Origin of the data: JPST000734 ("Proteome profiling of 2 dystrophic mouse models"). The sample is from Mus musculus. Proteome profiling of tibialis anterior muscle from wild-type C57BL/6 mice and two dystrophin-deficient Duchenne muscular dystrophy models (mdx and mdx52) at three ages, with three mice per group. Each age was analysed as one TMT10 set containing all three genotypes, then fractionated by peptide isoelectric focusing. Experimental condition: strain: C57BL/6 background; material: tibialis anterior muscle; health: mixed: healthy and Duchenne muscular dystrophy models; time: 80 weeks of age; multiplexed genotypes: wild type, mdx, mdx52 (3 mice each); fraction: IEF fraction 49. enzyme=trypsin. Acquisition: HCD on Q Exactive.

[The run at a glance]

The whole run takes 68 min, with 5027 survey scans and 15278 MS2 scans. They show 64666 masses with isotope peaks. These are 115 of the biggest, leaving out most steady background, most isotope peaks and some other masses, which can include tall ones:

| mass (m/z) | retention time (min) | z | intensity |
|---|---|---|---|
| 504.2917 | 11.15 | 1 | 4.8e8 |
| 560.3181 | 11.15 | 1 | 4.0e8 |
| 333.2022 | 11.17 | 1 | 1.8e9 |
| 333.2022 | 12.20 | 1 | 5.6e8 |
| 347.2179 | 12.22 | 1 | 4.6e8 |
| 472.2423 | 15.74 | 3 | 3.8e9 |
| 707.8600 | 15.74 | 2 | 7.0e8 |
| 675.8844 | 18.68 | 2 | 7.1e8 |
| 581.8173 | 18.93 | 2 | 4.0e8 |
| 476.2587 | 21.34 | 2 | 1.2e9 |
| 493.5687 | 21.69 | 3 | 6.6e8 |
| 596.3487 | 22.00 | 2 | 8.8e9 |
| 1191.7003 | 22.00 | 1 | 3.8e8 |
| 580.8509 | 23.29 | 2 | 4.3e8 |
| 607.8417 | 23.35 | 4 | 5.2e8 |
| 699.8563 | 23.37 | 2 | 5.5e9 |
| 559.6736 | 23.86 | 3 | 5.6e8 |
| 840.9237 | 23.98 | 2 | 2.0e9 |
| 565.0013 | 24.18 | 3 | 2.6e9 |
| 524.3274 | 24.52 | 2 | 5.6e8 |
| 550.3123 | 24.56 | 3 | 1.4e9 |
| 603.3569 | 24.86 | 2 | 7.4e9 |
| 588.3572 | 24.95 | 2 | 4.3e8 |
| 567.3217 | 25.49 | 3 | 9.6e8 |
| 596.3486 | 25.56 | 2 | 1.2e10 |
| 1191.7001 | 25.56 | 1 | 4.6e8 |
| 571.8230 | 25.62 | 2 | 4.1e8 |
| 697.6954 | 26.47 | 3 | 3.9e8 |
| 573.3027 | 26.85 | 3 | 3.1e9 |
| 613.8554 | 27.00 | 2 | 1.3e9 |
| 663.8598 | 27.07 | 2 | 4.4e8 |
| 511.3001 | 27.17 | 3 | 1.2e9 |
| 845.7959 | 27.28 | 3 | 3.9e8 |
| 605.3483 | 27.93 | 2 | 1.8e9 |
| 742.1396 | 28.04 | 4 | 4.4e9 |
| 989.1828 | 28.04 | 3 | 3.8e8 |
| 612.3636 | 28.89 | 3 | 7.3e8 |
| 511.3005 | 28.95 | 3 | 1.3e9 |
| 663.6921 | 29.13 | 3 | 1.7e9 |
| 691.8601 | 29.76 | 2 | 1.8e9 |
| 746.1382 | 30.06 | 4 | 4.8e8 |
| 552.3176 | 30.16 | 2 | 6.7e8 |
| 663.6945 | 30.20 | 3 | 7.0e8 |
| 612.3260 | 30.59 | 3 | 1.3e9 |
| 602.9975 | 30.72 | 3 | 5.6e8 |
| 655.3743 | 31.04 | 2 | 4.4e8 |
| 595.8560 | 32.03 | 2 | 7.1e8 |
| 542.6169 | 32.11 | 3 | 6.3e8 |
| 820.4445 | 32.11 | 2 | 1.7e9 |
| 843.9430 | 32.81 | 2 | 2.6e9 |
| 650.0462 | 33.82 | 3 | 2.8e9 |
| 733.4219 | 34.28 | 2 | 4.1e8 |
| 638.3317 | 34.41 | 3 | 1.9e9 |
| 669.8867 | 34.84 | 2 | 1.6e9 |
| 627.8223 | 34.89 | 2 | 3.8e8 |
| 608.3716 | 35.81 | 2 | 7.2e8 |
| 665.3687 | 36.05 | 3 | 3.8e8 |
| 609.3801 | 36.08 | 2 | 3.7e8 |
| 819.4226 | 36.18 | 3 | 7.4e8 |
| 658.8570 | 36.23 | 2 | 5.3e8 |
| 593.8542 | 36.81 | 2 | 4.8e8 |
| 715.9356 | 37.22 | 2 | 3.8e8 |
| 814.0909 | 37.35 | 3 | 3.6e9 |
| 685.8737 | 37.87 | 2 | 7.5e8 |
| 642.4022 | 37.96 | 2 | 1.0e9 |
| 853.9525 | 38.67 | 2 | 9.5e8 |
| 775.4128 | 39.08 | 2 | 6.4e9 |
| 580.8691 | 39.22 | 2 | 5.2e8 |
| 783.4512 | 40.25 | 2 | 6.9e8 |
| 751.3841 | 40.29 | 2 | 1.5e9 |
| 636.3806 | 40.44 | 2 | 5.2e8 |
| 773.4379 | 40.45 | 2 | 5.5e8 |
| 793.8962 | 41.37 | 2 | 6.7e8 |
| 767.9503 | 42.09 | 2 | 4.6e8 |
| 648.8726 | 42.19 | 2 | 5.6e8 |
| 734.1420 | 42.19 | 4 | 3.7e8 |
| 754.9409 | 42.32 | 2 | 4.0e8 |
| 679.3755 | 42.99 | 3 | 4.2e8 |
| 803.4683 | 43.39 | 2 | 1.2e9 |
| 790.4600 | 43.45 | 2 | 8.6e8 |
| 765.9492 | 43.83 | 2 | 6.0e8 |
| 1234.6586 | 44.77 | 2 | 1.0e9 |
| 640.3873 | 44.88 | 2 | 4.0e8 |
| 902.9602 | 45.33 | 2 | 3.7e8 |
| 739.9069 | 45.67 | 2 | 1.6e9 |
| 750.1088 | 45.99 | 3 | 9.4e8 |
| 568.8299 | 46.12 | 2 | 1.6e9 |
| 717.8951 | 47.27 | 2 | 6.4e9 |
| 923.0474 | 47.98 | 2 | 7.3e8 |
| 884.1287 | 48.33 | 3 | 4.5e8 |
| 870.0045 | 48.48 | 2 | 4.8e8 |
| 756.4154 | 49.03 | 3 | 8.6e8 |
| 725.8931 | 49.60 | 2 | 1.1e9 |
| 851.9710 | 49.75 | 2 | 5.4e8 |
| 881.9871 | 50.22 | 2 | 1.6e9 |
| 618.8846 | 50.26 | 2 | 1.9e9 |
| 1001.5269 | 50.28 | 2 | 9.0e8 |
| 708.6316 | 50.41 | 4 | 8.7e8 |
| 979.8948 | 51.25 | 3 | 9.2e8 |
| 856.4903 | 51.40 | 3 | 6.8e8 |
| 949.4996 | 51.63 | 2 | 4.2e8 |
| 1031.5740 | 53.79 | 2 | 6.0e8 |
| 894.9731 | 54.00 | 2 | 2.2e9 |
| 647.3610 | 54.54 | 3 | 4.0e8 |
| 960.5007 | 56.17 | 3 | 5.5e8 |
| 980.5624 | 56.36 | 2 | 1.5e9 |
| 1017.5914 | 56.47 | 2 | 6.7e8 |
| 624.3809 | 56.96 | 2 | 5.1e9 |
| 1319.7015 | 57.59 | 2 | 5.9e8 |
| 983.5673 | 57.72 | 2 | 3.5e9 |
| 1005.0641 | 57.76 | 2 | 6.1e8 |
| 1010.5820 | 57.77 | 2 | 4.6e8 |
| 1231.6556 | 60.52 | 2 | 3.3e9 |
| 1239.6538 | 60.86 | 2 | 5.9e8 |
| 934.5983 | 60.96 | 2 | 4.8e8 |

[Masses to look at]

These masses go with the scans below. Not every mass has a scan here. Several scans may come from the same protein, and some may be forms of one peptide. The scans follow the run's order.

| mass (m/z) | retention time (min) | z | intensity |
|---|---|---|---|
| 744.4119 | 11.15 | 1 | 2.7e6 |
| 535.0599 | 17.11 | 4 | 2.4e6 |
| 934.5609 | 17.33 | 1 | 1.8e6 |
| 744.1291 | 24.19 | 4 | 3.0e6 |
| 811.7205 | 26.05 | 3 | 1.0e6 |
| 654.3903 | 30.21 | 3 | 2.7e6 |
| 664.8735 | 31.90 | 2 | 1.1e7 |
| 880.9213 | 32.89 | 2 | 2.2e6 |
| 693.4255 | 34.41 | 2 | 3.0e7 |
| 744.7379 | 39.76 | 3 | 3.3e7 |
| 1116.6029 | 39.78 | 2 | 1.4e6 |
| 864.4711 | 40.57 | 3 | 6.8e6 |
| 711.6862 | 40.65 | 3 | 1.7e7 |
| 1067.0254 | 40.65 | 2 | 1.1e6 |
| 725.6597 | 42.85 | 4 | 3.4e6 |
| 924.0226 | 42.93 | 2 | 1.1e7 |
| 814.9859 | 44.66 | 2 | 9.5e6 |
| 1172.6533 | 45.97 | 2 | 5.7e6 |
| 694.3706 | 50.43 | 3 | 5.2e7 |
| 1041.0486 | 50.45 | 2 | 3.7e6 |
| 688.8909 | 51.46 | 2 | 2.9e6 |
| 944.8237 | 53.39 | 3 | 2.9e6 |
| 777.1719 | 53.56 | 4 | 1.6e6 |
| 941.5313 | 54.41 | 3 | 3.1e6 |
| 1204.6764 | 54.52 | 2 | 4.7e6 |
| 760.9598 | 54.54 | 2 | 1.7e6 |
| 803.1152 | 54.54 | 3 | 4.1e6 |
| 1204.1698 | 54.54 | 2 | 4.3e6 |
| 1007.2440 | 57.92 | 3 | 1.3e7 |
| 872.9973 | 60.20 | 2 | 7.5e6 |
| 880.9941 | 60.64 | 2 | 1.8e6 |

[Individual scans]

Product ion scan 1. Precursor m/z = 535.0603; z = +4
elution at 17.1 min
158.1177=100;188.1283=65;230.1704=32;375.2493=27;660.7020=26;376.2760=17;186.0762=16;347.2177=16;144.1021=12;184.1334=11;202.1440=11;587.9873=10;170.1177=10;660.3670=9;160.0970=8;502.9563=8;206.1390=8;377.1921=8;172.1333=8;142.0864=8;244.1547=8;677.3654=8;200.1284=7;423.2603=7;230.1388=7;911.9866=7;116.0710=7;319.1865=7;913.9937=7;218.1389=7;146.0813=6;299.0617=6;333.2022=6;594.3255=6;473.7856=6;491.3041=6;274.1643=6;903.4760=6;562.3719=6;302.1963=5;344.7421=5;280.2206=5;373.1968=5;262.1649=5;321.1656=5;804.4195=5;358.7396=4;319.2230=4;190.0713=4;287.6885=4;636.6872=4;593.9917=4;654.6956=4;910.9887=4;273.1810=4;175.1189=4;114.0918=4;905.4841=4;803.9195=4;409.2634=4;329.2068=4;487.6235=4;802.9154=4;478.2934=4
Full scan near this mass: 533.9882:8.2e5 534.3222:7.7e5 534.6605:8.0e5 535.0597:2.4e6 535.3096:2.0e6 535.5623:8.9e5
Assignment: (+229.16)-K(+229.16)EEEK(+229.16)EGEDK(+229.16) (90%)
From: Protein phosphatase 1 regulatory subunit 12A (Ppp1r12a, Q9DBR7)
Assignments:
* 230.1704 = tag ion
* 358.7396 = b2(2+)
* 376.2760 = y1
* 423.2603 = b3(2+)
* 487.6235 = b6(3+)
* 491.3041 = y2
* 587.9873 = b9(3+)
* 677.3654 = y4

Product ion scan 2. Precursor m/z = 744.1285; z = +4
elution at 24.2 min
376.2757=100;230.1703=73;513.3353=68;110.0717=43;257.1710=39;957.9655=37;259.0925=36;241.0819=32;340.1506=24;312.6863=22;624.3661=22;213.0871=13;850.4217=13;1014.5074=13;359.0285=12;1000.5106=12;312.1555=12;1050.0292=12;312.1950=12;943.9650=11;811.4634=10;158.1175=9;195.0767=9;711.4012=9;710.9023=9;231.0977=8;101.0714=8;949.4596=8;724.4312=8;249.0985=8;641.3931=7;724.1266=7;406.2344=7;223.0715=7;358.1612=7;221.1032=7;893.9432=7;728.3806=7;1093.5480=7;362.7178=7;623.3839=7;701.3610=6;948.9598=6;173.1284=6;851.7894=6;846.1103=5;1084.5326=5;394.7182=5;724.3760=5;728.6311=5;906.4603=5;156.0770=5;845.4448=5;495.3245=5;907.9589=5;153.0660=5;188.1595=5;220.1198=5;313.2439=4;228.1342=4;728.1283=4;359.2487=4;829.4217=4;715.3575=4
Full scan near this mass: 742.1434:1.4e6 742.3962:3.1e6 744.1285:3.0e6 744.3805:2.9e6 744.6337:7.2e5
Assignment: (+229.16)-GTVQTEEK(+100.02)PREDSQLASM(+15.99)QHK(+229.16) (80%)
From: Microtubule-associated protein 4 (Map4, P27546), if the peptide is right
Assignments:
* 101.0714 = immonium Q
* 110.0717 = immonium H
* 213.0871 = internal TE-H2O
* 228.1342 = internal VQ
* 230.1703 = tag ion
* 231.0977 = internal TE
* 241.0819 = internal EE-H2O
* 257.1710 = y2(2+)
* 259.0925 = internal EE
* 312.6863 = y3-NH3(2+)
* 340.1506 = internal EK(+100.02)-H2O
* 358.1612 = internal EK(+100.02)
* 359.2487 = y1-NH3
* 362.7178 = y4-CH4SO(2+)
* 376.2757 = y1
* 394.7182 = y4(2+)
* 495.3245 = y2-H2O
* 513.3353 = y2
* 623.3839 = y3-H2O
* 624.3661 = y3-NH3
* 641.3931 = y3
* 724.4312 = y4-CH4SO
* 728.1283 = parent-CH4SO(4+)
* 728.3806 = b10(2+)
* 811.4634 = y5-CH4SO
* 850.4217 = b12(2+)
* 893.9432 = b13(2+)
* 948.9598 = b14-H2O(2+)
* 949.4596 = b14-NH3(2+)
* 957.9655 = b14(2+)
* 1000.5106 = y14(2+)
* 1014.5074 = b15(2+)
* 1050.0292 = b16(2+)
* 1084.5326 = b17-H2O(2+)
* 1093.5480 = b17(2+)

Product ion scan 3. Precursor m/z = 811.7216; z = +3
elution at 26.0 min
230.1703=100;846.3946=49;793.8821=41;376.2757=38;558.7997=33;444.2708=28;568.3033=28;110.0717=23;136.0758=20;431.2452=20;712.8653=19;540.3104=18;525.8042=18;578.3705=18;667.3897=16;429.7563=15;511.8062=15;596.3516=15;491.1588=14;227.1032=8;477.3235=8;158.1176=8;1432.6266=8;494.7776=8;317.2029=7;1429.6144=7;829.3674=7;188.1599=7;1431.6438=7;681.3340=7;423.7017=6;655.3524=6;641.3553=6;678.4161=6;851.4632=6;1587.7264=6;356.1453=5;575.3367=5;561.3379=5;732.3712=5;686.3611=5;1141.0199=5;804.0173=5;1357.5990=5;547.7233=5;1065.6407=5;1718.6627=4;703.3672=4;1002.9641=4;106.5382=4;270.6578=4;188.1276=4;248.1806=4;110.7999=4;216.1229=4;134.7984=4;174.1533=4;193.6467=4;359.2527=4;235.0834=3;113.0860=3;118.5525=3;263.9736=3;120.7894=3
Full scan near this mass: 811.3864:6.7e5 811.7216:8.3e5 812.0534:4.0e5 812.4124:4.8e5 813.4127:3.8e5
Assignment: (+229.16)-SNHYDPEEDEEYYRK(+229.16) via the M+1 peak (99%)
From: Tight junction protein 1 (Tjp1, P39447)
Assignments:
* 110.0717 = immonium H
* 136.0758 = immonium Y
* 227.1032 = internal PE
* 230.1703 = tag ion
* 317.2029 = b1
* 356.1453 = internal PEE
* 359.2527 = y1-NH3
* 376.2757 = y1
* 423.7017 = b5(2+)
* 429.7563 = y4(2+)
* 431.2452 = b2
* 540.3104 = a3
* 558.7997 = y6(2+)
* 568.3033 = b3
* 678.4161 = y3-NH3
* 793.8821 = y10(2+)
* 829.3674 = b5-NH3
* 846.3946 = b5

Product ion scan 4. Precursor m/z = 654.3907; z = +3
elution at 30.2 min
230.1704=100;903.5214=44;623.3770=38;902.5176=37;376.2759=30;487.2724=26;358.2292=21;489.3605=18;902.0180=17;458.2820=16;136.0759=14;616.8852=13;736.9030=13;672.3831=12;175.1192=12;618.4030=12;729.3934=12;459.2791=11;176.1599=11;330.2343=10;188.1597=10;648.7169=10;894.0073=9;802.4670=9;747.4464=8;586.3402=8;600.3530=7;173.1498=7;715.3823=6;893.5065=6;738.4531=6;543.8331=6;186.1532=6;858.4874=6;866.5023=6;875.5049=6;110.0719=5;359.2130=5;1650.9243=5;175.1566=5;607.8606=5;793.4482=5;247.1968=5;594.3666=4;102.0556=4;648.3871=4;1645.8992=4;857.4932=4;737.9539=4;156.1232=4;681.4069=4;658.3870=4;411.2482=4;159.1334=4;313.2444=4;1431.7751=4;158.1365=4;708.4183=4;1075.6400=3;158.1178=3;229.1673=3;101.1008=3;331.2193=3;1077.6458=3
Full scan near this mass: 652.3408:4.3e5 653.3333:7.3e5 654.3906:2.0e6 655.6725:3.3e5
Assignment: (+229.16)-QELEK(+229.16)QEELK(+229.16) (99%)
From: Cullin-associated NEDD8-dissociated protein 2 (Cand2, Q6ZQ73)
Assignments:
* 102.0556 = immonium E
* 230.1704 = tag ion
* 330.2343 = a1
* 358.2292 = b1
* 376.2759 = y1
* 459.2791 = a2
* 487.2724 = b2
* 489.3605 = y2
* 543.8331 = b5(2+)
* 600.3530 = b3
* 607.8606 = b6(2+)
* 616.8852 = y6(2+)
* 618.4030 = y3
* 648.3871 = parent-H2O(3+)
* 648.7169 = parent-NH3(3+)
* 672.3831 = b7(2+)
* 681.4069 = y7(2+)
* 729.3934 = b4
* 736.9030 = b8(2+)
* 737.9539 = y8(2+)
* 738.4531 = y8(2+) 13C
* 747.4464 = y4
* 793.4482 = b9(2+)
* 802.4670 = y9(2+)
* 857.4932 = y5-H2O
* 875.5049 = y5

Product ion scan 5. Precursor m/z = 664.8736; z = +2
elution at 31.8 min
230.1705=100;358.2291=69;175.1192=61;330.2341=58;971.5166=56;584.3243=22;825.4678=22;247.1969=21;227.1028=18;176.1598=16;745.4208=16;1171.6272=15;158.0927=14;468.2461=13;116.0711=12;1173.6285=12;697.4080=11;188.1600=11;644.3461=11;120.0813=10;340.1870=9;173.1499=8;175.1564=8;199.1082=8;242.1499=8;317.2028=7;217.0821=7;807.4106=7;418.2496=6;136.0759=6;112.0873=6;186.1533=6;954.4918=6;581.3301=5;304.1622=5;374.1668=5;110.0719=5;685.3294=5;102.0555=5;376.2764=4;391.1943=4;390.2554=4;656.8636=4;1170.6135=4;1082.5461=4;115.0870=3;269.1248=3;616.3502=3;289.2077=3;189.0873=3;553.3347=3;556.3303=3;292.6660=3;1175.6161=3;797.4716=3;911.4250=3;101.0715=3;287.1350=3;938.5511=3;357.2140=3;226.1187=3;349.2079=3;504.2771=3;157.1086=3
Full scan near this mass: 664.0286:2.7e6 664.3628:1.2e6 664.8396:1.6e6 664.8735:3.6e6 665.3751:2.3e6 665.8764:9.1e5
Assignment: (+229.16)-QPELQISER (99%)
From: Deoxynucleoside triphosphate triphosphohydrolase SAMHD1 (Samhd1, Q60710)
Assignments:
* 101.0715 = immonium Q
* 102.0555 = immonium E
* 112.0873 = immonium R-NH3
* 157.1086 = y1-H2O
* 158.0927 = y1-NH3
* 175.1192 = y1
* 189.0873 = internal SE-CO
* 199.1082 = internal PE-CO
* 217.0821 = internal SE
* 227.1028 = internal PE
* 230.1705 = tag ion
* 242.1499 = internal LQ
* 287.1350 = y2-NH3
* 304.1622 = y2
* 330.2341 = a1
* 340.1870 = internal PEL
* 358.2291 = b1
* 374.1668 = y3-NH3
* 391.1943 = y3
* 468.2461 = internal PELQ
* 504.2771 = y4
* 556.3303 = a3
* 581.3301 = internal PELQI
* 584.3243 = b3
* 697.4080 = b4
* 745.4208 = y6
* 797.4716 = a5
* 825.4678 = b5
* 938.5511 = b6
* 954.4918 = y8-NH3
* 971.5166 = y8

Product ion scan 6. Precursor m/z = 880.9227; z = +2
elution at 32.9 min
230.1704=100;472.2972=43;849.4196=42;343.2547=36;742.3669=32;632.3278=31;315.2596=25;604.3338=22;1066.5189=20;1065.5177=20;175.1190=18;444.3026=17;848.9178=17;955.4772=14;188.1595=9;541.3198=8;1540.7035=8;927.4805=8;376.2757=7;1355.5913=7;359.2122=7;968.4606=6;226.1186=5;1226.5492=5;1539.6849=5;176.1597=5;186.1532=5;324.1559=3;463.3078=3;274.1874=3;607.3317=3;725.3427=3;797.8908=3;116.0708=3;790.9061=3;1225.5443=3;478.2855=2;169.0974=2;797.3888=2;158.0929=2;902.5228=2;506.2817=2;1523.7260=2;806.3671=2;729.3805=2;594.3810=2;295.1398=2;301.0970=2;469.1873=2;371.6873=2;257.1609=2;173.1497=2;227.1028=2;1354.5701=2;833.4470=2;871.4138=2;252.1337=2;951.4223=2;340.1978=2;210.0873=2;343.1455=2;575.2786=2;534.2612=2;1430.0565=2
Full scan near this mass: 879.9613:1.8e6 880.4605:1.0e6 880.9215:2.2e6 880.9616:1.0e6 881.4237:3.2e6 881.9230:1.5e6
Assignment: (+229.16)-LEC(+57.02)PPEPAGC(+57.02)M(+15.99)VR (99%)
From: Myeloid-associated differentiation marker-like protein 2 (Myadml2, Q08AU7)
Assignments:
* 158.0929 = y1-NH3
* 175.1190 = y1
* 226.1186 = internal PAG
* 230.1704 = tag ion
* 257.1609 = y2-NH3
* 274.1874 = y2
* 315.2596 = a1
* 324.1559 = internal PPE
* 343.2547 = b1
* 444.3026 = a2
* 472.2972 = b2
* 604.3338 = a3
* 632.3278 = b3
* 729.3805 = b4
* 742.3669 = y7-CH4SO
* 806.3671 = y7
* 848.9178 = parent-CH4SO(2+)
* 871.4138 = y8-CH4SO
* 927.4805 = a6
* 955.4772 = b6
* 968.4606 = y9-CH4SO
* 1065.5177 = y10-CH4SO
* 1066.5189 = y10-CH4SO 13C
* 1225.5443 = y11-CH4SO

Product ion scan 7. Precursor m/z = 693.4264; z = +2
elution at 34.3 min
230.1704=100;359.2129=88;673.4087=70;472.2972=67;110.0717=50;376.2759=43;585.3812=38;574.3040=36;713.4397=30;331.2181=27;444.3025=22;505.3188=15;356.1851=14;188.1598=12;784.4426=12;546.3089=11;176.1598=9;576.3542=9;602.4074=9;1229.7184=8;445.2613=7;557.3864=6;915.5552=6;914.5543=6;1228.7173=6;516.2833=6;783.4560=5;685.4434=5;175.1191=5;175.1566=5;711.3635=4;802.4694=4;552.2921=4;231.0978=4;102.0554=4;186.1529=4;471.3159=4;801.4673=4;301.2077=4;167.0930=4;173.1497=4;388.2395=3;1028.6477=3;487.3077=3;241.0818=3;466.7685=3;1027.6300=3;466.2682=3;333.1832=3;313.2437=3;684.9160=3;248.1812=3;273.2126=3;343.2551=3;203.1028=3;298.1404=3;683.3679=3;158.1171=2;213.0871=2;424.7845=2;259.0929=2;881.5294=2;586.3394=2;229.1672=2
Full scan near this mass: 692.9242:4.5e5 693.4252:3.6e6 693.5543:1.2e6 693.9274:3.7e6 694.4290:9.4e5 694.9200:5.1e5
Assignment: (+229.16)-EIIQPAEK(+229.16) (99%)
From: Periostin (Postn, Q62009)
Assignments:
* 102.0554 = immonium E
* 230.1704 = tag ion
* 298.1404 = internal PAE
* 331.2181 = a1
* 359.2129 = b1
* 376.2759 = y1
* 444.3025 = a2
* 472.2972 = b2
* 487.3077 = y2-H2O
* 505.3188 = y2
* 557.3864 = a3
* 576.3542 = y3
* 585.3812 = b3
* 673.4087 = y4
* 684.9160 = parent-NH3(2+)
* 685.4434 = a4
* 713.4397 = b4
* 783.4560 = y5-H2O
* 784.4426 = y5-NH3
* 801.4673 = y5
* 881.5294 = b6
* 914.5543 = y6
* 915.5552 = y6 13C
* 1027.6300 = y7

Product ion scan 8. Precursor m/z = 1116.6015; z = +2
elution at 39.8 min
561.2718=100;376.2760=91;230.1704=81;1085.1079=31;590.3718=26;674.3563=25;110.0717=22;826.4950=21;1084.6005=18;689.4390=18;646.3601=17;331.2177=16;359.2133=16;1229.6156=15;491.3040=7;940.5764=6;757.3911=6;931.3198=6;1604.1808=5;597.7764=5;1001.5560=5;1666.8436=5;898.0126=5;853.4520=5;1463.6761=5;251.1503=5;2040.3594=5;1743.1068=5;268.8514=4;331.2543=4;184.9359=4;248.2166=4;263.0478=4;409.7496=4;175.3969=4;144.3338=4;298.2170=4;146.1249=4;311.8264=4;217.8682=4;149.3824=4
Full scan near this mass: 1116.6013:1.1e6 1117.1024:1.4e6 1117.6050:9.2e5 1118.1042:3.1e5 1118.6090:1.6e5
Assignment: (+229.16)-ESDIM(+15.99)TTNGVIHVVDK(+229.16) (99%)
From: Periostin (Postn, Q62009)
Assignments:
* 110.0717 = immonium H
* 230.1704 = tag ion
* 251.1503 = internal IH
* 331.2177 = a1
* 359.2133 = b1
* 376.2760 = y1
* 491.3040 = y2
* 561.2718 = b3
* 590.3718 = y3
* 646.3601 = a4
* 674.3563 = b4
* 689.4390 = y4
* 757.3911 = b5-CH4SO
* 826.4950 = y5
* 1084.6005 = parent-CH4SO(2+)
* 1085.1079 = parent-CH4SO(2+) 13C
* 1229.6156 = b10-CH4SO

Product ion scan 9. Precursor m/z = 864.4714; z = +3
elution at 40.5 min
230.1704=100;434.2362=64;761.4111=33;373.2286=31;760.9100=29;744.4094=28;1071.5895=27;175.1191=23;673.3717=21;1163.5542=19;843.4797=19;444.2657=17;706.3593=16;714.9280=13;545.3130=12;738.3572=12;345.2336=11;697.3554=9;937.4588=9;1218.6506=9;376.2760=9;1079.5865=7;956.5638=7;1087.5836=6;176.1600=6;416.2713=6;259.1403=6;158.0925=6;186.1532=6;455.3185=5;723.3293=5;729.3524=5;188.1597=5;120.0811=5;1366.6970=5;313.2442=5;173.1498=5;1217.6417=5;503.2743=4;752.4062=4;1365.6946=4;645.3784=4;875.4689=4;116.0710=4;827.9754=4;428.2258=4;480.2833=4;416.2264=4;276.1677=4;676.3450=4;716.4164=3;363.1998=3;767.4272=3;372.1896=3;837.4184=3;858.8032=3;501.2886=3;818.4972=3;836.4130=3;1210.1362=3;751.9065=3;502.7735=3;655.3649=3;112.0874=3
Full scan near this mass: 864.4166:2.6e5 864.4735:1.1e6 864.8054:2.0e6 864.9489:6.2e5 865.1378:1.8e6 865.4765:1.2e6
Assignment: (+229.16)-E(+14.02)ATQAVLDK(+229.16)PETLSSDASTR (90%)
From: Very long-chain specific acyl-CoA dehydrogenase, mitochondrial (Acadvl, P50544)
Assignments:
* 112.0874 = immonium R-NH3
* 158.0925 = y1-NH3
* 175.1191 = y1
* 230.1704 = tag ion
* 259.1403 = y2-NH3
* 276.1677 = y2
* 345.2336 = a1
* 363.1998 = y3
* 372.1896 = internal ATQA
* 373.2286 = b1
* 416.2264 = y4-H2O
* 416.2713 = a2
* 434.2362 = y4
* 444.2657 = b2
* 455.3185 = internal K(+229.16)P
* 545.3130 = b3
* 645.3784 = a4
* 655.3649 = b4-H2O
* 673.3717 = b4
* 714.9280 = b9(2+)
* 716.4164 = a5
* 723.3293 = y7
* 744.4094 = b5
* 751.9065 = y12-H2O(2+)
* 752.4062 = y12-H2O(2+) 13C
* 760.9100 = y12(2+)
* 761.4111 = y12(2+) 13C
* 827.9754 = b11(2+)
* 836.4130 = y8
* 843.4797 = b6
* 937.4588 = y9
* 956.5638 = b7
* 1071.5895 = b8
* 1079.5865 = b16(2+)
* 1163.5542 = y11

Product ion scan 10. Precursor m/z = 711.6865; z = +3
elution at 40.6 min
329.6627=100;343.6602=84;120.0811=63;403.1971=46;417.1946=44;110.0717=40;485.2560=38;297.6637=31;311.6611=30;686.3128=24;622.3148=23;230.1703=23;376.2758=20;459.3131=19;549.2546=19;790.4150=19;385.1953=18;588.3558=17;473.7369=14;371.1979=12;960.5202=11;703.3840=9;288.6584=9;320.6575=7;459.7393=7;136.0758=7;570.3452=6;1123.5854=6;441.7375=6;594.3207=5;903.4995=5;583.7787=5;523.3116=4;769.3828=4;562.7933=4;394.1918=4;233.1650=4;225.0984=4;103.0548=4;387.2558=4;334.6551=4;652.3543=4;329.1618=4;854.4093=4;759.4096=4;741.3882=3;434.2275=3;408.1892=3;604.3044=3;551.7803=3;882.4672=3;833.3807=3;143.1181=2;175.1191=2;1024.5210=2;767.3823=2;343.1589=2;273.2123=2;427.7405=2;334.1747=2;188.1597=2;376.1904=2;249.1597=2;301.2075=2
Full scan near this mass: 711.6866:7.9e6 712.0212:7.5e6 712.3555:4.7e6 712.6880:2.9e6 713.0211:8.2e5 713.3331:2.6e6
Assignment: (+229.16)-GM(+15.99)DHFLYGLSDEM(+15.99)K(+229.16) (99%)
From: Presequence protease, mitochondrial (Pitrm1, Q8K411)
Assignments:
* 110.0717 = immonium H
* 120.0811 = immonium F
* 136.0758 = immonium Y
* 230.1703 = tag ion
* 334.1747 = internal LYG
* 334.6551 = b4-H2O(2+)
* 343.6602 = b4(2+)
* 376.2758 = y1
* 408.1892 = b5-H2O(2+)
* 417.1946 = b5(2+)
* 434.2275 = b2
* 459.3131 = y2-CH4SO
* 473.7369 = b6(2+)
* 485.2560 = b3-CH4SO
* 523.3116 = y2
* 549.2546 = b3
* 583.7787 = b8(2+)
* 588.3558 = y3-CH4SO
* 622.3148 = b4-CH4SO
* 652.3543 = y3
* 686.3128 = b4
* 703.3840 = y4-CH4SO
* 767.3823 = y4
* 769.3828 = b5-CH4SO
* 790.4150 = y5-CH4SO
* 833.3807 = b5
* 854.4093 = y5
* 882.4672 = b6-CH4SO
* 903.4995 = y6-CH4SO
* 960.5202 = y7-CH4SO
* 1024.5210 = y7
* 1123.5854 = y8-CH4SO

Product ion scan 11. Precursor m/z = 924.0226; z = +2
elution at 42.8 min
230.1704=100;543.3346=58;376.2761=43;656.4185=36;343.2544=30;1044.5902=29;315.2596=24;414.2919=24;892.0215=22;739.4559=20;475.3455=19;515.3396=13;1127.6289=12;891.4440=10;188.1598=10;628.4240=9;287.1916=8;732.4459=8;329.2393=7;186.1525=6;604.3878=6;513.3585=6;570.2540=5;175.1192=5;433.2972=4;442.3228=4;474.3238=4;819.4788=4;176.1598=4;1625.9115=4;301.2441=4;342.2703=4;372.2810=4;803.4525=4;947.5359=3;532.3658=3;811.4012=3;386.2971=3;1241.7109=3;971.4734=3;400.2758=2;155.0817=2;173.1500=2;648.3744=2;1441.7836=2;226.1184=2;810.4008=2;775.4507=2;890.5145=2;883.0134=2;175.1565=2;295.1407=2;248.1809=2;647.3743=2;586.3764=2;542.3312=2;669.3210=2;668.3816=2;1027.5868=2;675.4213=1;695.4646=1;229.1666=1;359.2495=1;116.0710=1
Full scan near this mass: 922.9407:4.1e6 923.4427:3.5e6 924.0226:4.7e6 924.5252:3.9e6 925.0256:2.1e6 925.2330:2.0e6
Assignment: (+229.16)-IAELM(+15.99)PGASGAEVK(+229.16) (99%)
From: 26S proteasome regulatory subunit 8 (Psmc5, P62196)
Assignments:
* 155.0817 = internal PG
* 226.1184 = internal PGA
* 230.1704 = tag ion
* 315.2596 = a1
* 343.2544 = b1
* 359.2495 = y1-NH3
* 376.2761 = y1
* 386.2971 = a2
* 414.2919 = b2
* 475.3455 = y2
* 515.3396 = a3
* 543.3346 = b3
* 586.3764 = y3-H2O
* 604.3878 = y3
* 628.4240 = a4
* 656.4185 = b4
* 675.4213 = y4
* 732.4459 = y5
* 739.4559 = b5-CH4SO
* 803.4525 = b5
* 819.4788 = y6
* 890.5145 = y7
* 892.0215 = parent-CH4SO(2+)
* 947.5359 = y8
* 1044.5902 = y9
* 1127.6289 = y10-CH4SO

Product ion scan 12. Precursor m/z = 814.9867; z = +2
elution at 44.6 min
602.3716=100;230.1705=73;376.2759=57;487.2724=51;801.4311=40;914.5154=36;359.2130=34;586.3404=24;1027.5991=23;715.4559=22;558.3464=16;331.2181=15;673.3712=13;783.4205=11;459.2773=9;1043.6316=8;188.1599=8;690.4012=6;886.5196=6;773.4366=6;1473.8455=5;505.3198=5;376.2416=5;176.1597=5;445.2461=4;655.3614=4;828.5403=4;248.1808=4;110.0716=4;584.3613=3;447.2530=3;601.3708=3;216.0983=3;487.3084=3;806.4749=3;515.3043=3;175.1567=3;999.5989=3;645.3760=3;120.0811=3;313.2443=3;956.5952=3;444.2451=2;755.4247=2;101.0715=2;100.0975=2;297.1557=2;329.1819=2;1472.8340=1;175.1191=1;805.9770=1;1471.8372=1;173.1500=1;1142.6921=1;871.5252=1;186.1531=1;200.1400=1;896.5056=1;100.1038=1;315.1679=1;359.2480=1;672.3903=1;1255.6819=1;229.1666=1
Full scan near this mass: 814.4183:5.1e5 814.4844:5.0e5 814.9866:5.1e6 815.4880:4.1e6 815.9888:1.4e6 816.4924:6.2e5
Assignment: (+229.16)-EQVSQLLPEK(+229.16) (99%)
From: Deoxynucleoside triphosphate triphosphohydrolase SAMHD1 (Samhd1, Q60710)
Assignments:
* 101.0715 = immonium Q
* 216.0983 = internal SQ
* 230.1705 = tag ion
* 297.1557 = internal QVS-H2O
* 315.1679 = internal QVS
* 329.1819 = internal SQL
* 331.2181 = a1
* 359.2130 = b1
* 359.2480 = y1-NH3
* 376.2759 = y1
* 459.2773 = a2
* 487.2724 = b2
* 487.3084 = y2-H2O
* 505.3198 = y2
* 558.3464 = a3
* 584.3613 = y3-H2O
* 586.3404 = b3
* 602.3716 = y3
* 645.3760 = a4
* 655.3614 = b4-H2O
* 673.3712 = b4
* 715.4559 = y4
* 773.4366 = a5
* 783.4205 = b5-H2O
* 801.4311 = b5
* 805.9770 = parent-H2O(2+)
* 806.4749 = parent-NH3(2+)
* 828.5403 = y5
* 886.5196 = a6
* 896.5056 = b6-H2O
* 914.5154 = b6
* 956.5952 = y6
* 999.5989 = a7
* 1027.5991 = b7
* 1043.6316 = y7
* 1142.6921 = y8

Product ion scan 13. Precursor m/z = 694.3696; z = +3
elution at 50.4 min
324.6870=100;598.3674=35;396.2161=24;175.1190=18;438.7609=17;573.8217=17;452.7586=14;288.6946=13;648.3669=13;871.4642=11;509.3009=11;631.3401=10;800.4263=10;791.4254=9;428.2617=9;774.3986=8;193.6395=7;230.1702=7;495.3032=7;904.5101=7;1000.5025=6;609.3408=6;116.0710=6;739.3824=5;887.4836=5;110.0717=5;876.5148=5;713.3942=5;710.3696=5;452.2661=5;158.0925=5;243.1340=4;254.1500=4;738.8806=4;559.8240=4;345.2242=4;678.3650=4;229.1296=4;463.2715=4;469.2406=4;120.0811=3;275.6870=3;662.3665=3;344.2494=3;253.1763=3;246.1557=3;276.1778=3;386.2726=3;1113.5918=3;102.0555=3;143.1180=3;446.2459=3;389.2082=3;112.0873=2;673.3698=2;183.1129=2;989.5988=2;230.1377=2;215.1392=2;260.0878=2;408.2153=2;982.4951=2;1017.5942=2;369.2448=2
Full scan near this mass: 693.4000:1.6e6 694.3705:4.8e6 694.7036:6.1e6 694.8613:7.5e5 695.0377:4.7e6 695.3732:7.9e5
Assignment: (+229.16)-RFDE(+14.02)ILEASDGIM(+15.99)VAR (90%)
From: Pyruvate kinase PKM (Pkm, P52480)
Assignments:
* 102.0555 = immonium E
* 112.0873 = immonium R-NH3
* 120.0811 = immonium F
* 158.0925 = y1-NH3
* 175.1190 = y1
* 193.6395 = b1(2+)
* 215.1392 = internal LE-CO
* 229.1296 = y2-NH3
* 230.1702 = tag ion
* 243.1340 = internal LE
* 246.1557 = y2
* 260.0878 = internal SDG
* 324.6870 = b3(2+)
* 345.2242 = y3
* 386.2726 = b1
* 396.2161 = b4(2+)
* 428.2617 = y4-CH4SO
* 452.7586 = b5(2+)
* 509.3009 = b6(2+)
* 573.8217 = b7(2+)
* 598.3674 = y6-CH4SO
* 609.3408 = b8(2+)
* 631.3401 = b3-NH3
* 648.3669 = b3
* 662.3665 = y6
* 710.3696 = b10(2+)
* 713.3942 = y7-CH4SO
* 738.8806 = b11(2+)
* 739.3824 = b11(2+) 13C
* 774.3986 = b4-NH3
* 791.4254 = b4
* 800.4263 = y8-CH4SO
* 871.4642 = y9-CH4SO
* 876.5148 = a5
* 887.4836 = b5-NH3
* 904.5101 = b5
* 989.5988 = a6
* 1000.5025 = y10-CH4SO
* 1017.5942 = b6
* 1113.5918 = y11-CH4SO

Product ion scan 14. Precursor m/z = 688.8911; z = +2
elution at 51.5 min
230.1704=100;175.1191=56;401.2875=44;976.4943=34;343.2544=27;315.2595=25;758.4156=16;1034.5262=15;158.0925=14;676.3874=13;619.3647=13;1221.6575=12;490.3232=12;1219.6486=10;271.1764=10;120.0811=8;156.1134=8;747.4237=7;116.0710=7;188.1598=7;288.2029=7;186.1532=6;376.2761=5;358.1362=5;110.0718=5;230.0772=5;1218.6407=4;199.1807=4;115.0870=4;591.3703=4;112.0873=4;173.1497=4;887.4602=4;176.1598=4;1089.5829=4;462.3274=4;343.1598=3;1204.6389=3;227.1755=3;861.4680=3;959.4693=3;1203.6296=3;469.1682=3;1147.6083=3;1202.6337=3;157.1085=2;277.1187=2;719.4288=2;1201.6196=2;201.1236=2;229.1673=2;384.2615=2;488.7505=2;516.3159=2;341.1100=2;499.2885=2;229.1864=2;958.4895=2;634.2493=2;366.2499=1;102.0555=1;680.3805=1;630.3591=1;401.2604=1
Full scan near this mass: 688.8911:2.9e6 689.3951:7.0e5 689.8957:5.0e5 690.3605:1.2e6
Assignment: (+229.16)-IFEGANDILR (99%)
From: Very long-chain specific acyl-CoA dehydrogenase, mitochondrial (Acadvl, P50544)
Assignments:
* 102.0555 = immonium E
* 112.0873 = immonium R-NH3
* 120.0811 = immonium F
* 157.1085 = y1-H2O
* 158.0925 = y1-NH3
* 175.1191 = y1
* 199.1807 = internal IL-CO
* 227.1755 = internal IL
* 230.0772 = internal ND
* 230.1704 = tag ion
* 271.1764 = y2-NH3
* 277.1187 = internal FE
* 288.2029 = y2
* 315.2595 = a1
* 343.1598 = internal NDI
* 343.2544 = b1
* 358.1362 = internal GAND
* 384.2615 = y3-NH3
* 401.2875 = y3
* 462.3274 = a2
* 490.3232 = b2
* 499.2885 = y4-NH3
* 516.3159 = y4
* 591.3703 = a3
* 619.3647 = b3
* 630.3591 = y5
* 676.3874 = b4
* 680.3805 = parent-NH3(2+)
* 719.4288 = a5
* 747.4237 = b5
* 758.4156 = y7
* 861.4680 = b6
* 887.4602 = y8
* 958.4895 = b7-H2O
* 959.4693 = b7-NH3
* 976.4943 = b7
* 1034.5262 = y9
* 1089.5829 = b8

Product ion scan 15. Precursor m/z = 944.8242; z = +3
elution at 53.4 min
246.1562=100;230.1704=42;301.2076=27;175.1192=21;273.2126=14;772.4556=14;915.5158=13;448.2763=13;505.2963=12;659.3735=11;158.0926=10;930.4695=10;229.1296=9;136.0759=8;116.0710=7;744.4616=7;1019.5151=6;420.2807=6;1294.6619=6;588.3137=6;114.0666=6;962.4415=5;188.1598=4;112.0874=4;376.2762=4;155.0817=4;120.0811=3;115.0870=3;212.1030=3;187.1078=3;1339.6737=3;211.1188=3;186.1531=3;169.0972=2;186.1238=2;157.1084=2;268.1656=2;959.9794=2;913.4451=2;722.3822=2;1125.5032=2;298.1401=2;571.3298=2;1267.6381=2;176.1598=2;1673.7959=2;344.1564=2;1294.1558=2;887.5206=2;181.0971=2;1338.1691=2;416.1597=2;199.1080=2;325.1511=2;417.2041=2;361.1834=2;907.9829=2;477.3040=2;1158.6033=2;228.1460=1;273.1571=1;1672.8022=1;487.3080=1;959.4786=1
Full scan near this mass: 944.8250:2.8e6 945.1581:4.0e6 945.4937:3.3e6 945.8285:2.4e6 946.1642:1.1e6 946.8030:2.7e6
Assignment: (+229.16)-AFGPGLE(+14.02)PTGC(+57.02)IVDRPAEFTIDAR (90%)
From: Filamin-C (Flnc, Q8VHX6)
Assignments:
* 112.0874 = immonium R-NH3
* 120.0811 = immonium F
* 155.0817 = internal GP
* 157.1084 = y1-H2O
* 158.0926 = y1-NH3
* 169.0972 = internal PA
* 175.1192 = y1
* 181.0971 = y3(2+)
* 199.1080 = internal PT
* 212.1030 = internal GPG
* 228.1460 = y2-H2O
* 229.1296 = y2-NH3
* 230.1704 = tag ion
* 246.1562 = y2
* 268.1656 = internal PGL
* 273.2126 = a1
* 298.1401 = internal PAE
* 301.2076 = b1
* 344.1564 = y3-NH3
* 361.1834 = y3
* 416.1597 = internal PTGC(+57.02)
* 420.2807 = a2
* 448.2763 = b2
* 477.3040 = a3
* 505.2963 = b3
* 588.3137 = y10(2+)
* 659.3735 = b5
* 722.3822 = y6
* 744.4616 = a6
* 772.4556 = b6
* 887.5206 = a7
* 915.5158 = b7
* 959.4786 = y17(2+)
* 959.9794 = y17(2+) 13C
* 1019.5151 = y9
* 1294.1558 = b22(2+)

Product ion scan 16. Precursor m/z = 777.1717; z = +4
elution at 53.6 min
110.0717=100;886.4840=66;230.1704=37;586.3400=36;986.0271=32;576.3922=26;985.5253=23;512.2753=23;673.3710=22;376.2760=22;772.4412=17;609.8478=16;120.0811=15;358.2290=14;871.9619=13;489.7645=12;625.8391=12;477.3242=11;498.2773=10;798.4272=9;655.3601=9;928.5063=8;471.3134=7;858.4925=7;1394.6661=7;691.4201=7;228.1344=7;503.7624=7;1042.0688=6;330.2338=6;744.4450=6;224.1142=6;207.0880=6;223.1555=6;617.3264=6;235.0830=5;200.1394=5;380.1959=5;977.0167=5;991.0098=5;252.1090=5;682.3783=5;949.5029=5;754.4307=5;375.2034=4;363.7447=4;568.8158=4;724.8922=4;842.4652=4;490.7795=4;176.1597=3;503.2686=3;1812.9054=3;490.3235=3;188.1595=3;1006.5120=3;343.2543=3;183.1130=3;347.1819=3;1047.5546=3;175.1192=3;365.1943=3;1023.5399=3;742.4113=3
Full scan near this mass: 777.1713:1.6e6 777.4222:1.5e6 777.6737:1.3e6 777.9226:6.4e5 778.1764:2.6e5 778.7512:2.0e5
Assignment: (+229.16)-QIDSVNHINLFFTELREEDVTK(+229.16) (99%)
From: Elongator complex protein 1 (Elp1, Q7TT37)
Assignments:
* 110.0717 = immonium H
* 120.0811 = immonium F
* 200.1394 = internal IN-CO
* 224.1142 = internal NH-CO
* 228.1344 = internal IN
* 230.1704 = tag ion
* 252.1090 = internal NH
* 330.2338 = a1
* 358.2290 = b1
* 365.1943 = internal NHI
* 375.2034 = internal NLF
* 376.2760 = y1
* 471.3134 = b2
* 477.3242 = y2
* 503.2686 = b7-H2O(2+)
* 503.7624 = b7-NH3(2+)
* 512.2753 = b7(2+)
* 568.8158 = b8(2+)
* 576.3922 = y3
* 586.3400 = b3
* 609.8478 = y8(2+)
* 617.3264 = b9-NH3(2+)
* 625.8391 = b9(2+)
* 655.3601 = b4-H2O
* 673.3710 = b4
* 682.3783 = b10(2+)
* 691.4201 = y4
* 724.8922 = y10(2+)
* 744.4450 = a5
* 754.4307 = b5-H2O
* 772.4412 = b5
* 798.4272 = y11(2+)
* 858.4925 = a6
* 871.9619 = y12(2+)
* 886.4840 = b6
* 928.5063 = y13(2+)
* 949.5029 = y6
* 977.0167 = y14-NH3(2+)
* 985.5253 = y14(2+)
* 986.0271 = y14(2+) 13C
* 1006.5120 = b7-NH3
* 1023.5399 = b7
* 1042.0688 = y15(2+)

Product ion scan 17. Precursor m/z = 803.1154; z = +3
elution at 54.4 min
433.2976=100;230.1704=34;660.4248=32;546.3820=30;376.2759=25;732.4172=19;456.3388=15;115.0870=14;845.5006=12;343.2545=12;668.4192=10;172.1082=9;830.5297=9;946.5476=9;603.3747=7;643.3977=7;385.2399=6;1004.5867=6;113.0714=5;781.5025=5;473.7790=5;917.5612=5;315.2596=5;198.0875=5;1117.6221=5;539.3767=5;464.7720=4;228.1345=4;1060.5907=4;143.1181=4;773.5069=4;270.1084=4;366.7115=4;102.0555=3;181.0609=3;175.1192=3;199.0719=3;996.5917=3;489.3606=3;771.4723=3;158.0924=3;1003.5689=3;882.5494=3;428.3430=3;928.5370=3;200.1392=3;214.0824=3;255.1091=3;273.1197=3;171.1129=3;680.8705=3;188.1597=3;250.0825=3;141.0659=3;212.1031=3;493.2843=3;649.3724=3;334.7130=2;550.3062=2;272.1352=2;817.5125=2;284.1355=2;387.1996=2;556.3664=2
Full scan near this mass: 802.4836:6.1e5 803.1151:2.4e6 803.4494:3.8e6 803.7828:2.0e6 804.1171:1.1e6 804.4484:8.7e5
Assignment: (+229.16)-LIM(+15.99)ELTGGGRESSGLNLGK(+229.16) via the M+1 peak (90%)
From: Myozenin-1 (Myoz1, Q9JK37)
Assignments:
* 102.0555 = immonium E
* 143.1181 = internal GL-CO
* 171.1129 = internal GL
* 200.1392 = internal LN-CO
* 228.1345 = internal LN
* 230.1704 = tag ion
* 273.1197 = internal TGGG
* 315.2596 = a1
* 343.2545 = b1
* 376.2759 = y1
* 428.3430 = a2
* 433.2976 = y2
* 456.3388 = b2
* 539.3767 = b3-CH4SO
* 546.3820 = y3
* 603.3747 = b3
* 643.3977 = y4-NH3
* 660.4248 = y4
* 668.4192 = b4-CH4SO
* 732.4172 = b4
* 773.5069 = y5
* 781.5025 = b5-CH4SO
* 830.5297 = y6
* 845.5006 = b5
* 882.5494 = b6-CH4SO
* 917.5612 = y7
* 928.5370 = b6-H2O
* 946.5476 = b6
* 996.5917 = b8-CH4SO
* 1003.5689 = b7
* 1004.5867 = y8
* 1060.5907 = b8
* 1117.6221 = b9

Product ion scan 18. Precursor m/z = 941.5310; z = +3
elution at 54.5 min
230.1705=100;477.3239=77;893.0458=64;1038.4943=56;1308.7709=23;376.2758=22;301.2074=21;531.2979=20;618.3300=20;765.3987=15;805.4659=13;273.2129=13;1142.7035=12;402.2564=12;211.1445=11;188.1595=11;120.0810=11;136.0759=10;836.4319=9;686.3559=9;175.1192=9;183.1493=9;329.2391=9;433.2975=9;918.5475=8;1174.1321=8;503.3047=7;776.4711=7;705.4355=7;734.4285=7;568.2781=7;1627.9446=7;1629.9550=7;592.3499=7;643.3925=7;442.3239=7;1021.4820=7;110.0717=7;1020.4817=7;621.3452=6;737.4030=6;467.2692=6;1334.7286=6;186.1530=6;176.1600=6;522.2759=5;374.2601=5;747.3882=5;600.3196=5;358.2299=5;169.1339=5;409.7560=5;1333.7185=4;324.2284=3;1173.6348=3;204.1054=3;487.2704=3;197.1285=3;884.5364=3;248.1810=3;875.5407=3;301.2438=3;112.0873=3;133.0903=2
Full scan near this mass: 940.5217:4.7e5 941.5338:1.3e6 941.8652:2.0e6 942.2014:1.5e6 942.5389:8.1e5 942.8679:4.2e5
Assignment: (+229.16)-ATESFASDPILYRPVAVALDTK(+229.16) (99%)
From: Pyruvate kinase PKM (Pkm, P52480)
Assignments:
* 112.0873 = immonium R-NH3
* 120.0810 = immonium F
* 136.0759 = immonium Y
* 169.1339 = internal PV-CO
* 183.1493 = internal PI-CO
* 197.1285 = internal PV
* 211.1445 = internal PI
* 230.1705 = tag ion
* 273.2129 = a1
* 301.2074 = b1
* 324.2284 = internal PIL
* 374.2601 = a2
* 376.2758 = y1
* 402.2564 = b2
* 477.3239 = y2
* 503.3047 = a3
* 531.2979 = b3
* 592.3499 = y3
* 600.3196 = b4-H2O
* 618.3300 = b4
* 643.3925 = internal PILYR
* 705.4355 = y4
* 737.4030 = a5
* 747.3882 = b5-H2O
* 765.3987 = b5
* 776.4711 = y5
* 836.4319 = b6
* 875.5407 = y6
* 884.5364 = y14-NH3(2+)
* 893.0458 = y14(2+)
* 1020.4817 = b8-H2O
* 1021.4820 = b8-H2O 13C
* 1038.4943 = b8
* 1142.7035 = y9
* 1173.6348 = b20(2+)
* 1174.1321 = b20(2+) 13C

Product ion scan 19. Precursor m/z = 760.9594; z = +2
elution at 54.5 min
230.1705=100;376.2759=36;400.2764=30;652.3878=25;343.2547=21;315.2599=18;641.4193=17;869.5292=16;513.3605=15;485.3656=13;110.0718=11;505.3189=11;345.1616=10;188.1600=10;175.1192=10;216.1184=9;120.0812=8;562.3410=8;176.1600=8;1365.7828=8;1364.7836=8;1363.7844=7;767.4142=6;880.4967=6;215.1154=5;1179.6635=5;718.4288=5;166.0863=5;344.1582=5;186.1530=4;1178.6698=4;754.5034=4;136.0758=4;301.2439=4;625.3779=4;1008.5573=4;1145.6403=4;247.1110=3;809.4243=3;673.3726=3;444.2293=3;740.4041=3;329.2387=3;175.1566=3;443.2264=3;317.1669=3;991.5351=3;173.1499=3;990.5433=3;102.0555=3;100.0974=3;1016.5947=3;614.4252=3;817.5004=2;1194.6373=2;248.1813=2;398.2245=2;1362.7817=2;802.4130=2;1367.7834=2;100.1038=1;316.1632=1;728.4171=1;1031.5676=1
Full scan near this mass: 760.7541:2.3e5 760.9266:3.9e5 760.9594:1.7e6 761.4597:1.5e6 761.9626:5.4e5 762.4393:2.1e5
Assignment: (+229.16)-LGIQLDFEK(+229.16) (99%)
From: Structural maintenance of chromosomes protein 1A (Smc1a, Q9CU62)
Assignments:
* 102.0555 = immonium E
* 120.0812 = immonium F
* 230.1705 = tag ion
* 315.2599 = a1
* 343.2547 = b1
* 376.2759 = y1
* 400.2764 = b2
* 485.3656 = a3
* 505.3189 = y2
* 513.3605 = b3
* 641.4193 = b4
* 652.3878 = y3
* 754.5034 = b5
* 767.4142 = y4
* 869.5292 = b6
* 880.4967 = y5
* 990.5433 = y6-H2O
* 991.5351 = y6-NH3
* 1008.5573 = y6
* 1016.5947 = b7
* 1145.6403 = b8
* 1178.6698 = y8
* 1179.6635 = y8 13C

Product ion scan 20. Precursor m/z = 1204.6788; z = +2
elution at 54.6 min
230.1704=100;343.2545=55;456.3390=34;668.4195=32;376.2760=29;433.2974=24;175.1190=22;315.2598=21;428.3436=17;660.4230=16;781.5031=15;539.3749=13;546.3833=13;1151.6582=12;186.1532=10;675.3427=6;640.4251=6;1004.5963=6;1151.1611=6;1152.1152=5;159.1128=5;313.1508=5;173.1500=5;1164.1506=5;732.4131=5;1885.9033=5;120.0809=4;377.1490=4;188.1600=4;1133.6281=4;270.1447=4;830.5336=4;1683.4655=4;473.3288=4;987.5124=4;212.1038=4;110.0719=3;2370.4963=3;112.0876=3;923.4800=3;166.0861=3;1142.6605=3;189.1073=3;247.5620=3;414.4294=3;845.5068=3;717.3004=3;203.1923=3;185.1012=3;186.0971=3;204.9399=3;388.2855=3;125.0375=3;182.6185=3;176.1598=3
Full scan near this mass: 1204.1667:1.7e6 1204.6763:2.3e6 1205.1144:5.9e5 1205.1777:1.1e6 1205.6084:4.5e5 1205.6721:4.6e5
Assignment: (+229.16)-LIM(+15.99)ELTGGGRESSGLNLGK(+229.16) via the M+2 peak (99%)
From: Myozenin-1 (Myoz1, Q9JK37)
Assignments:
* 112.0876 = immonium R-NH3
* 230.1704 = tag ion
* 315.2598 = a1
* 343.2545 = b1
* 376.2760 = y1
* 428.3436 = a2
* 433.2974 = y2
* 456.3390 = b2
* 539.3749 = b3-CH4SO
* 546.3833 = y3
* 660.4230 = y4
* 668.4195 = b4-CH4SO
* 732.4131 = b4
* 781.5031 = b5-CH4SO
* 830.5336 = y6
* 845.5068 = b5
* 1004.5963 = y8
* 1133.6281 = y9

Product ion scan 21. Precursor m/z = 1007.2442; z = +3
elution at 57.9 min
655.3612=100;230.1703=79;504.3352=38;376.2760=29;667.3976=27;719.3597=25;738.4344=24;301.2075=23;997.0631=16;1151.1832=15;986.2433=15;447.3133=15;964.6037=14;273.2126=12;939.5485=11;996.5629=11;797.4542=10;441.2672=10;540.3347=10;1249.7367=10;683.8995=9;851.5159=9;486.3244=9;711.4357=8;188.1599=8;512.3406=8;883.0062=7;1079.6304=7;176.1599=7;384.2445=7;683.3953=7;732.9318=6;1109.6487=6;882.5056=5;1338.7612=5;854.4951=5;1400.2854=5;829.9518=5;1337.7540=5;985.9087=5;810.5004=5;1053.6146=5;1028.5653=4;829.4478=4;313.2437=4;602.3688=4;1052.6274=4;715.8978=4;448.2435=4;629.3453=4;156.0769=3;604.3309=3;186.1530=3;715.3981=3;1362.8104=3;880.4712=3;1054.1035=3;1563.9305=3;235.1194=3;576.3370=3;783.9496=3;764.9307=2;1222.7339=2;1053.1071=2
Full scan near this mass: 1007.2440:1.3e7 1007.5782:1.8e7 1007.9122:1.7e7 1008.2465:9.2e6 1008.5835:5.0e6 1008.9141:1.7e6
Assignment: (+229.16)-AM(+15.99)GVDPQQK(+229.16)VELGIDLLAYGAK(+229.16) (99%)
From: Myozenin-1 (Myoz1, Q9JK37)
Assignments:
* 230.1703 = tag ion
* 273.2126 = a1
* 301.2075 = b1
* 376.2760 = y1
* 384.2445 = b2-CH4SO
* 441.2672 = b3-CH4SO
* 447.3133 = y2
* 448.2435 = b2
* 486.3244 = y3-H2O
* 504.3352 = y3
* 540.3347 = b4-CH4SO
* 576.3370 = a4
* 604.3309 = b4
* 655.3612 = b5-CH4SO
* 667.3976 = y4
* 711.4357 = internal PQQK(+229.16)
* 715.3981 = b9(2+)
* 715.8978 = b9(2+) 13C
* 719.3597 = b5
* 738.4344 = y5
* 764.9307 = b10(2+)
* 810.5004 = internal PQQK(+229.16)V
* 829.4478 = b11(2+)
* 829.9518 = b11(2+) 13C
* 851.5159 = y6
* 880.4712 = b7-CH4SO
* 939.5485 = internal PQQK(+229.16)VE
* 964.6037 = y7
* 985.9087 = parent-CH4SO(3+)
* 986.2433 = parent-CH4SO(3+) 13C
* 1028.5653 = b15(2+)
* 1079.6304 = y8
* 1151.1832 = y17(2+)
* 1249.7367 = y10
* 1362.8104 = y11

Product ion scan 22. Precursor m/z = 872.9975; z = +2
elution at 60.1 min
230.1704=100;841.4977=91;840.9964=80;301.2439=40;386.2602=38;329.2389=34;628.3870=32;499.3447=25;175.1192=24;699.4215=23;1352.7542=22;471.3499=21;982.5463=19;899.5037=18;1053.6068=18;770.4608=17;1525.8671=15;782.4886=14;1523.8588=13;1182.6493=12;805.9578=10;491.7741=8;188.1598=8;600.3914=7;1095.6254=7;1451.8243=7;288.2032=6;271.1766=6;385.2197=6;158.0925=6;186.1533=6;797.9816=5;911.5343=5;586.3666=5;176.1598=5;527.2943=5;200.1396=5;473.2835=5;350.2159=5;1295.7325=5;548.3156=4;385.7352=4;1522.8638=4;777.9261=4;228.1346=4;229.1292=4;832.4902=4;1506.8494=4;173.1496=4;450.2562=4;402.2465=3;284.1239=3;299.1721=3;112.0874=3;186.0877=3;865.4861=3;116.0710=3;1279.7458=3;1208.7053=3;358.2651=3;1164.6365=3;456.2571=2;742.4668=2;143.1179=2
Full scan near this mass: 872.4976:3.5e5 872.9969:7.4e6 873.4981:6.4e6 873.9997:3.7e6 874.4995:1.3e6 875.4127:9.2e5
Assignment: (+229.16)-VGIEAAEM(+15.99)LLANLR (99%)
From: RNA 3'-terminal phosphate cyclase (RtcA, Q9D7H3)
Assignments:
* 112.0874 = immonium R-NH3
* 158.0925 = y1-NH3
* 175.1192 = y1
* 230.1704 = tag ion
* 271.1766 = y2-NH3
* 288.2032 = y2
* 299.1721 = internal LAN
* 301.2439 = a1
* 329.2389 = b1
* 358.2651 = a2
* 385.2197 = y3-NH3
* 386.2602 = b2
* 402.2465 = y3
* 456.2571 = y4-NH3
* 471.3499 = a3
* 473.2835 = y4
* 499.3447 = b3
* 586.3666 = y5
* 600.3914 = a4
* 628.3870 = b4
* 699.4215 = b5
* 742.4668 = a6
* 770.4608 = b6
* 782.4886 = y7-CH4SO
* 840.9964 = parent-CH4SO(2+)
* 841.4977 = parent-CH4SO(2+) 13C
* 899.5037 = b7
* 911.5343 = y8-CH4SO
* 982.5463 = b8-CH4SO
* 1053.6068 = y10-CH4SO
* 1095.6254 = b9-CH4SO
* 1182.6493 = y11-CH4SO
* 1208.7053 = b10-CH4SO
* 1279.7458 = b11-CH4SO
* 1295.7325 = y12-CH4SO
* 1352.7542 = y13-CH4SO

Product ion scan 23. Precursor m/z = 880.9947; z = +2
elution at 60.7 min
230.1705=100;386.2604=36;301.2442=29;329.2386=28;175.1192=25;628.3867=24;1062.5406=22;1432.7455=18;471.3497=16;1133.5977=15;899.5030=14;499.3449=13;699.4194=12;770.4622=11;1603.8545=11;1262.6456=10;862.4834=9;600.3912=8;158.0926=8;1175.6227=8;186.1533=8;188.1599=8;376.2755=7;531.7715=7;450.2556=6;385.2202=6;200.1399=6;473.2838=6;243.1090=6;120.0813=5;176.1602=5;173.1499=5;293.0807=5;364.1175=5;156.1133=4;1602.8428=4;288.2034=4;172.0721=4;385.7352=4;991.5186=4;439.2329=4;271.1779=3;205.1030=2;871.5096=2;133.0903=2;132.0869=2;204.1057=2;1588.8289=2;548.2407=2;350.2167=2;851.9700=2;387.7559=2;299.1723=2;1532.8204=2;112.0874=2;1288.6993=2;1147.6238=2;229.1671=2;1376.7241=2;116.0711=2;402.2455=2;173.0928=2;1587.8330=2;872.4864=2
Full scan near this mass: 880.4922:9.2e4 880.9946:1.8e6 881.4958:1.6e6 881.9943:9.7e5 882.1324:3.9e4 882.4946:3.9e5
Relative to scan 22, the neutral mass is about 15.99 Da heavier. Shared peaks include scan 22's b4, b5, b6, b7, y1, y2, y3 and y4.
Assignment: (+229.16)-VGIEAAEM(+31.99)LLANLR (90%)
From: RNA 3'-terminal phosphate cyclase (RtcA, Q9D7H3)
Assignments:
* 112.0874 = immonium R-NH3
* 158.0926 = y1-NH3
* 175.1192 = y1
* 230.1705 = tag ion
* 271.1779 = y2-NH3
* 288.2034 = y2
* 293.0807 = internal EM(+31.99)
* 299.1723 = internal LAN
* 301.2442 = a1
* 329.2386 = b1
* 364.1175 = internal AEM(+31.99)
* 385.2202 = y3-NH3
* 386.2604 = b2
* 402.2455 = y3
* 471.3497 = a3
* 473.2838 = y4
* 499.3449 = b3
* 600.3912 = a4
* 628.3867 = b4
* 699.4194 = b5
* 770.4622 = b6
* 862.4834 = y7
* 871.5096 = a7
* 872.4864 = parent-NH3(2+)
* 899.5030 = b7
* 991.5186 = y8
* 1062.5406 = b8
* 1133.5977 = y10
* 1147.6238 = a9
* 1175.6227 = b9
* 1262.6456 = y11
* 1288.6993 = b10
* 1432.7455 = y13

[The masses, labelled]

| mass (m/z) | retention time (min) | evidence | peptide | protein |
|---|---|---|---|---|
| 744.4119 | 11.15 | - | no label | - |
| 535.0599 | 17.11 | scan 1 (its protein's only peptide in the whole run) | (+229.16)-K(+229.16)EEEK(+229.16)EGEDK(+229.16) | Ppp1r12a (rests on one peptide) |
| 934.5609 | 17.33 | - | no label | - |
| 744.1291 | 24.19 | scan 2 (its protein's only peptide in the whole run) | (+229.16)-GTVQTEEK(+100.02)PREDSQLASM(+15.99)QHK(+229.16) (uncertain) | Map4, if the peptide is right (rests on one peptide) |
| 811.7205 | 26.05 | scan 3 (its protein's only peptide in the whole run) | (+229.16)-SNHYDPEEDEEYYRK(+229.16) via the M+1 peak | Tjp1 (rests on one peptide) |
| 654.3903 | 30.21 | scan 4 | (+229.16)-QELEK(+229.16)QEELK(+229.16) | Cand2 |
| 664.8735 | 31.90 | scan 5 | (+229.16)-QPELQISER | Samhd1 |
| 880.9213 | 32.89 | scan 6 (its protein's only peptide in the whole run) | (+229.16)-LEC(+57.02)PPEPAGC(+57.02)M(+15.99)VR | Myadml2 (rests on one peptide) |
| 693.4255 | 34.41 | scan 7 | (+229.16)-EIIQPAEK(+229.16) | Postn |
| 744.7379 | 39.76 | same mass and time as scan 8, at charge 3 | (+229.16)-ESDIM(+15.99)TTNGVIHVVDK(+229.16) | Postn |
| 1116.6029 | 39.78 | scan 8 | (+229.16)-ESDIM(+15.99)TTNGVIHVVDK(+229.16) | Postn |
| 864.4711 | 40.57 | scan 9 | (+229.16)-E(+14.02)ATQAVLDK(+229.16)PETLSSDASTR | Acadvl |
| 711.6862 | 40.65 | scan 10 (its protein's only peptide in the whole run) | (+229.16)-GM(+15.99)DHFLYGLSDEM(+15.99)K(+229.16) | Pitrm1 (rests on one peptide) |
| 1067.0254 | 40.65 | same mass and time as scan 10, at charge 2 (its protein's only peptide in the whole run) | (+229.16)-GM(+15.99)DHFLYGLSDEM(+15.99)K(+229.16) | Pitrm1 (rests on one peptide) |
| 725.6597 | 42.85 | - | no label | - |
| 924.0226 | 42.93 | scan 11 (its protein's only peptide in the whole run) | (+229.16)-IAELM(+15.99)PGASGAEVK(+229.16) | Psmc5 (rests on one peptide) |
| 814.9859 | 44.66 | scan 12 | (+229.16)-EQVSQLLPEK(+229.16) | Samhd1 |
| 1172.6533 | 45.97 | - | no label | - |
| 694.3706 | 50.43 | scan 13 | (+229.16)-RFDE(+14.02)ILEASDGIM(+15.99)VAR | Pkm |
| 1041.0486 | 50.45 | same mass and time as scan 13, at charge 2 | (+229.16)-RFDE(+14.02)ILEASDGIM(+15.99)VAR | Pkm |
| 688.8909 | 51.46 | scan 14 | (+229.16)-IFEGANDILR | Acadvl |
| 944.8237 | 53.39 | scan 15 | (+229.16)-AFGPGLE(+14.02)PTGC(+57.02)IVDRPAEFTIDAR | Flnc |
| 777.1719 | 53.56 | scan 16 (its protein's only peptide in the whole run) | (+229.16)-QIDSVNHINLFFTELREEDVTK(+229.16) | Elp1 (rests on one peptide) |
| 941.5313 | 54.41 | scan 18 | (+229.16)-ATESFASDPILYRPVAVALDTK(+229.16) | Pkm |
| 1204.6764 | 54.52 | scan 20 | (+229.16)-LIM(+15.99)ELTGGGRESSGLNLGK(+229.16) via the M+2 peak | Myoz1 |
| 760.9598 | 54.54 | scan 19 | (+229.16)-LGIQLDFEK(+229.16) | Smc1a |
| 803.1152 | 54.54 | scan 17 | (+229.16)-LIM(+15.99)ELTGGGRESSGLNLGK(+229.16) via the M+1 peak | Myoz1 |
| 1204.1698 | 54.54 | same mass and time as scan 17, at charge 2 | (+229.16)-LIM(+15.99)ELTGGGRESSGLNLGK(+229.16) via the M+1 peak | Myoz1 |
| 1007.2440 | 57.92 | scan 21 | (+229.16)-AM(+15.99)GVDPQQK(+229.16)VELGIDLLAYGAK(+229.16) | Myoz1 |
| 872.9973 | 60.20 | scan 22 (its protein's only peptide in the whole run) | (+229.16)-VGIEAAEM(+15.99)LLANLR | RtcA (rests on one peptide) |
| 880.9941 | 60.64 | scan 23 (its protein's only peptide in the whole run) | (+229.16)-VGIEAAEM(+31.99)LLANLR | RtcA (rests on one peptide) |

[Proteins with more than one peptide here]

- Scans 5 and 12: 2 peptides of Deoxynucleoside triphosphate triphosphohydrolase SAMHD1 (Samhd1, Q60710). These scans cover residues 218-226 and 577-586 of its 658 residues.
- Scans 7 and 8: 2 peptides of Periostin (Postn, Q62009). These scans cover residues 492-499 and 613-628 of its 838 residues.
- Scans 9 and 14: 2 peptides of Very long-chain specific acyl-CoA dehydrogenase, mitochondrial (Acadvl, P50544). These scans cover residues 44-63 and 461-470 of its 656 residues.
- Scans 13 and 18: 2 peptides of Pyruvate kinase PKM (Pkm, P52480). These scans cover residues 94-115 and 279-294 of its 531 residues.
- Scans 17, 20 and 21: 2 peptides of Myozenin-1 (Myoz1, Q9JK37). These scans cover residues 18-36 and 188-209 of its 296 residues.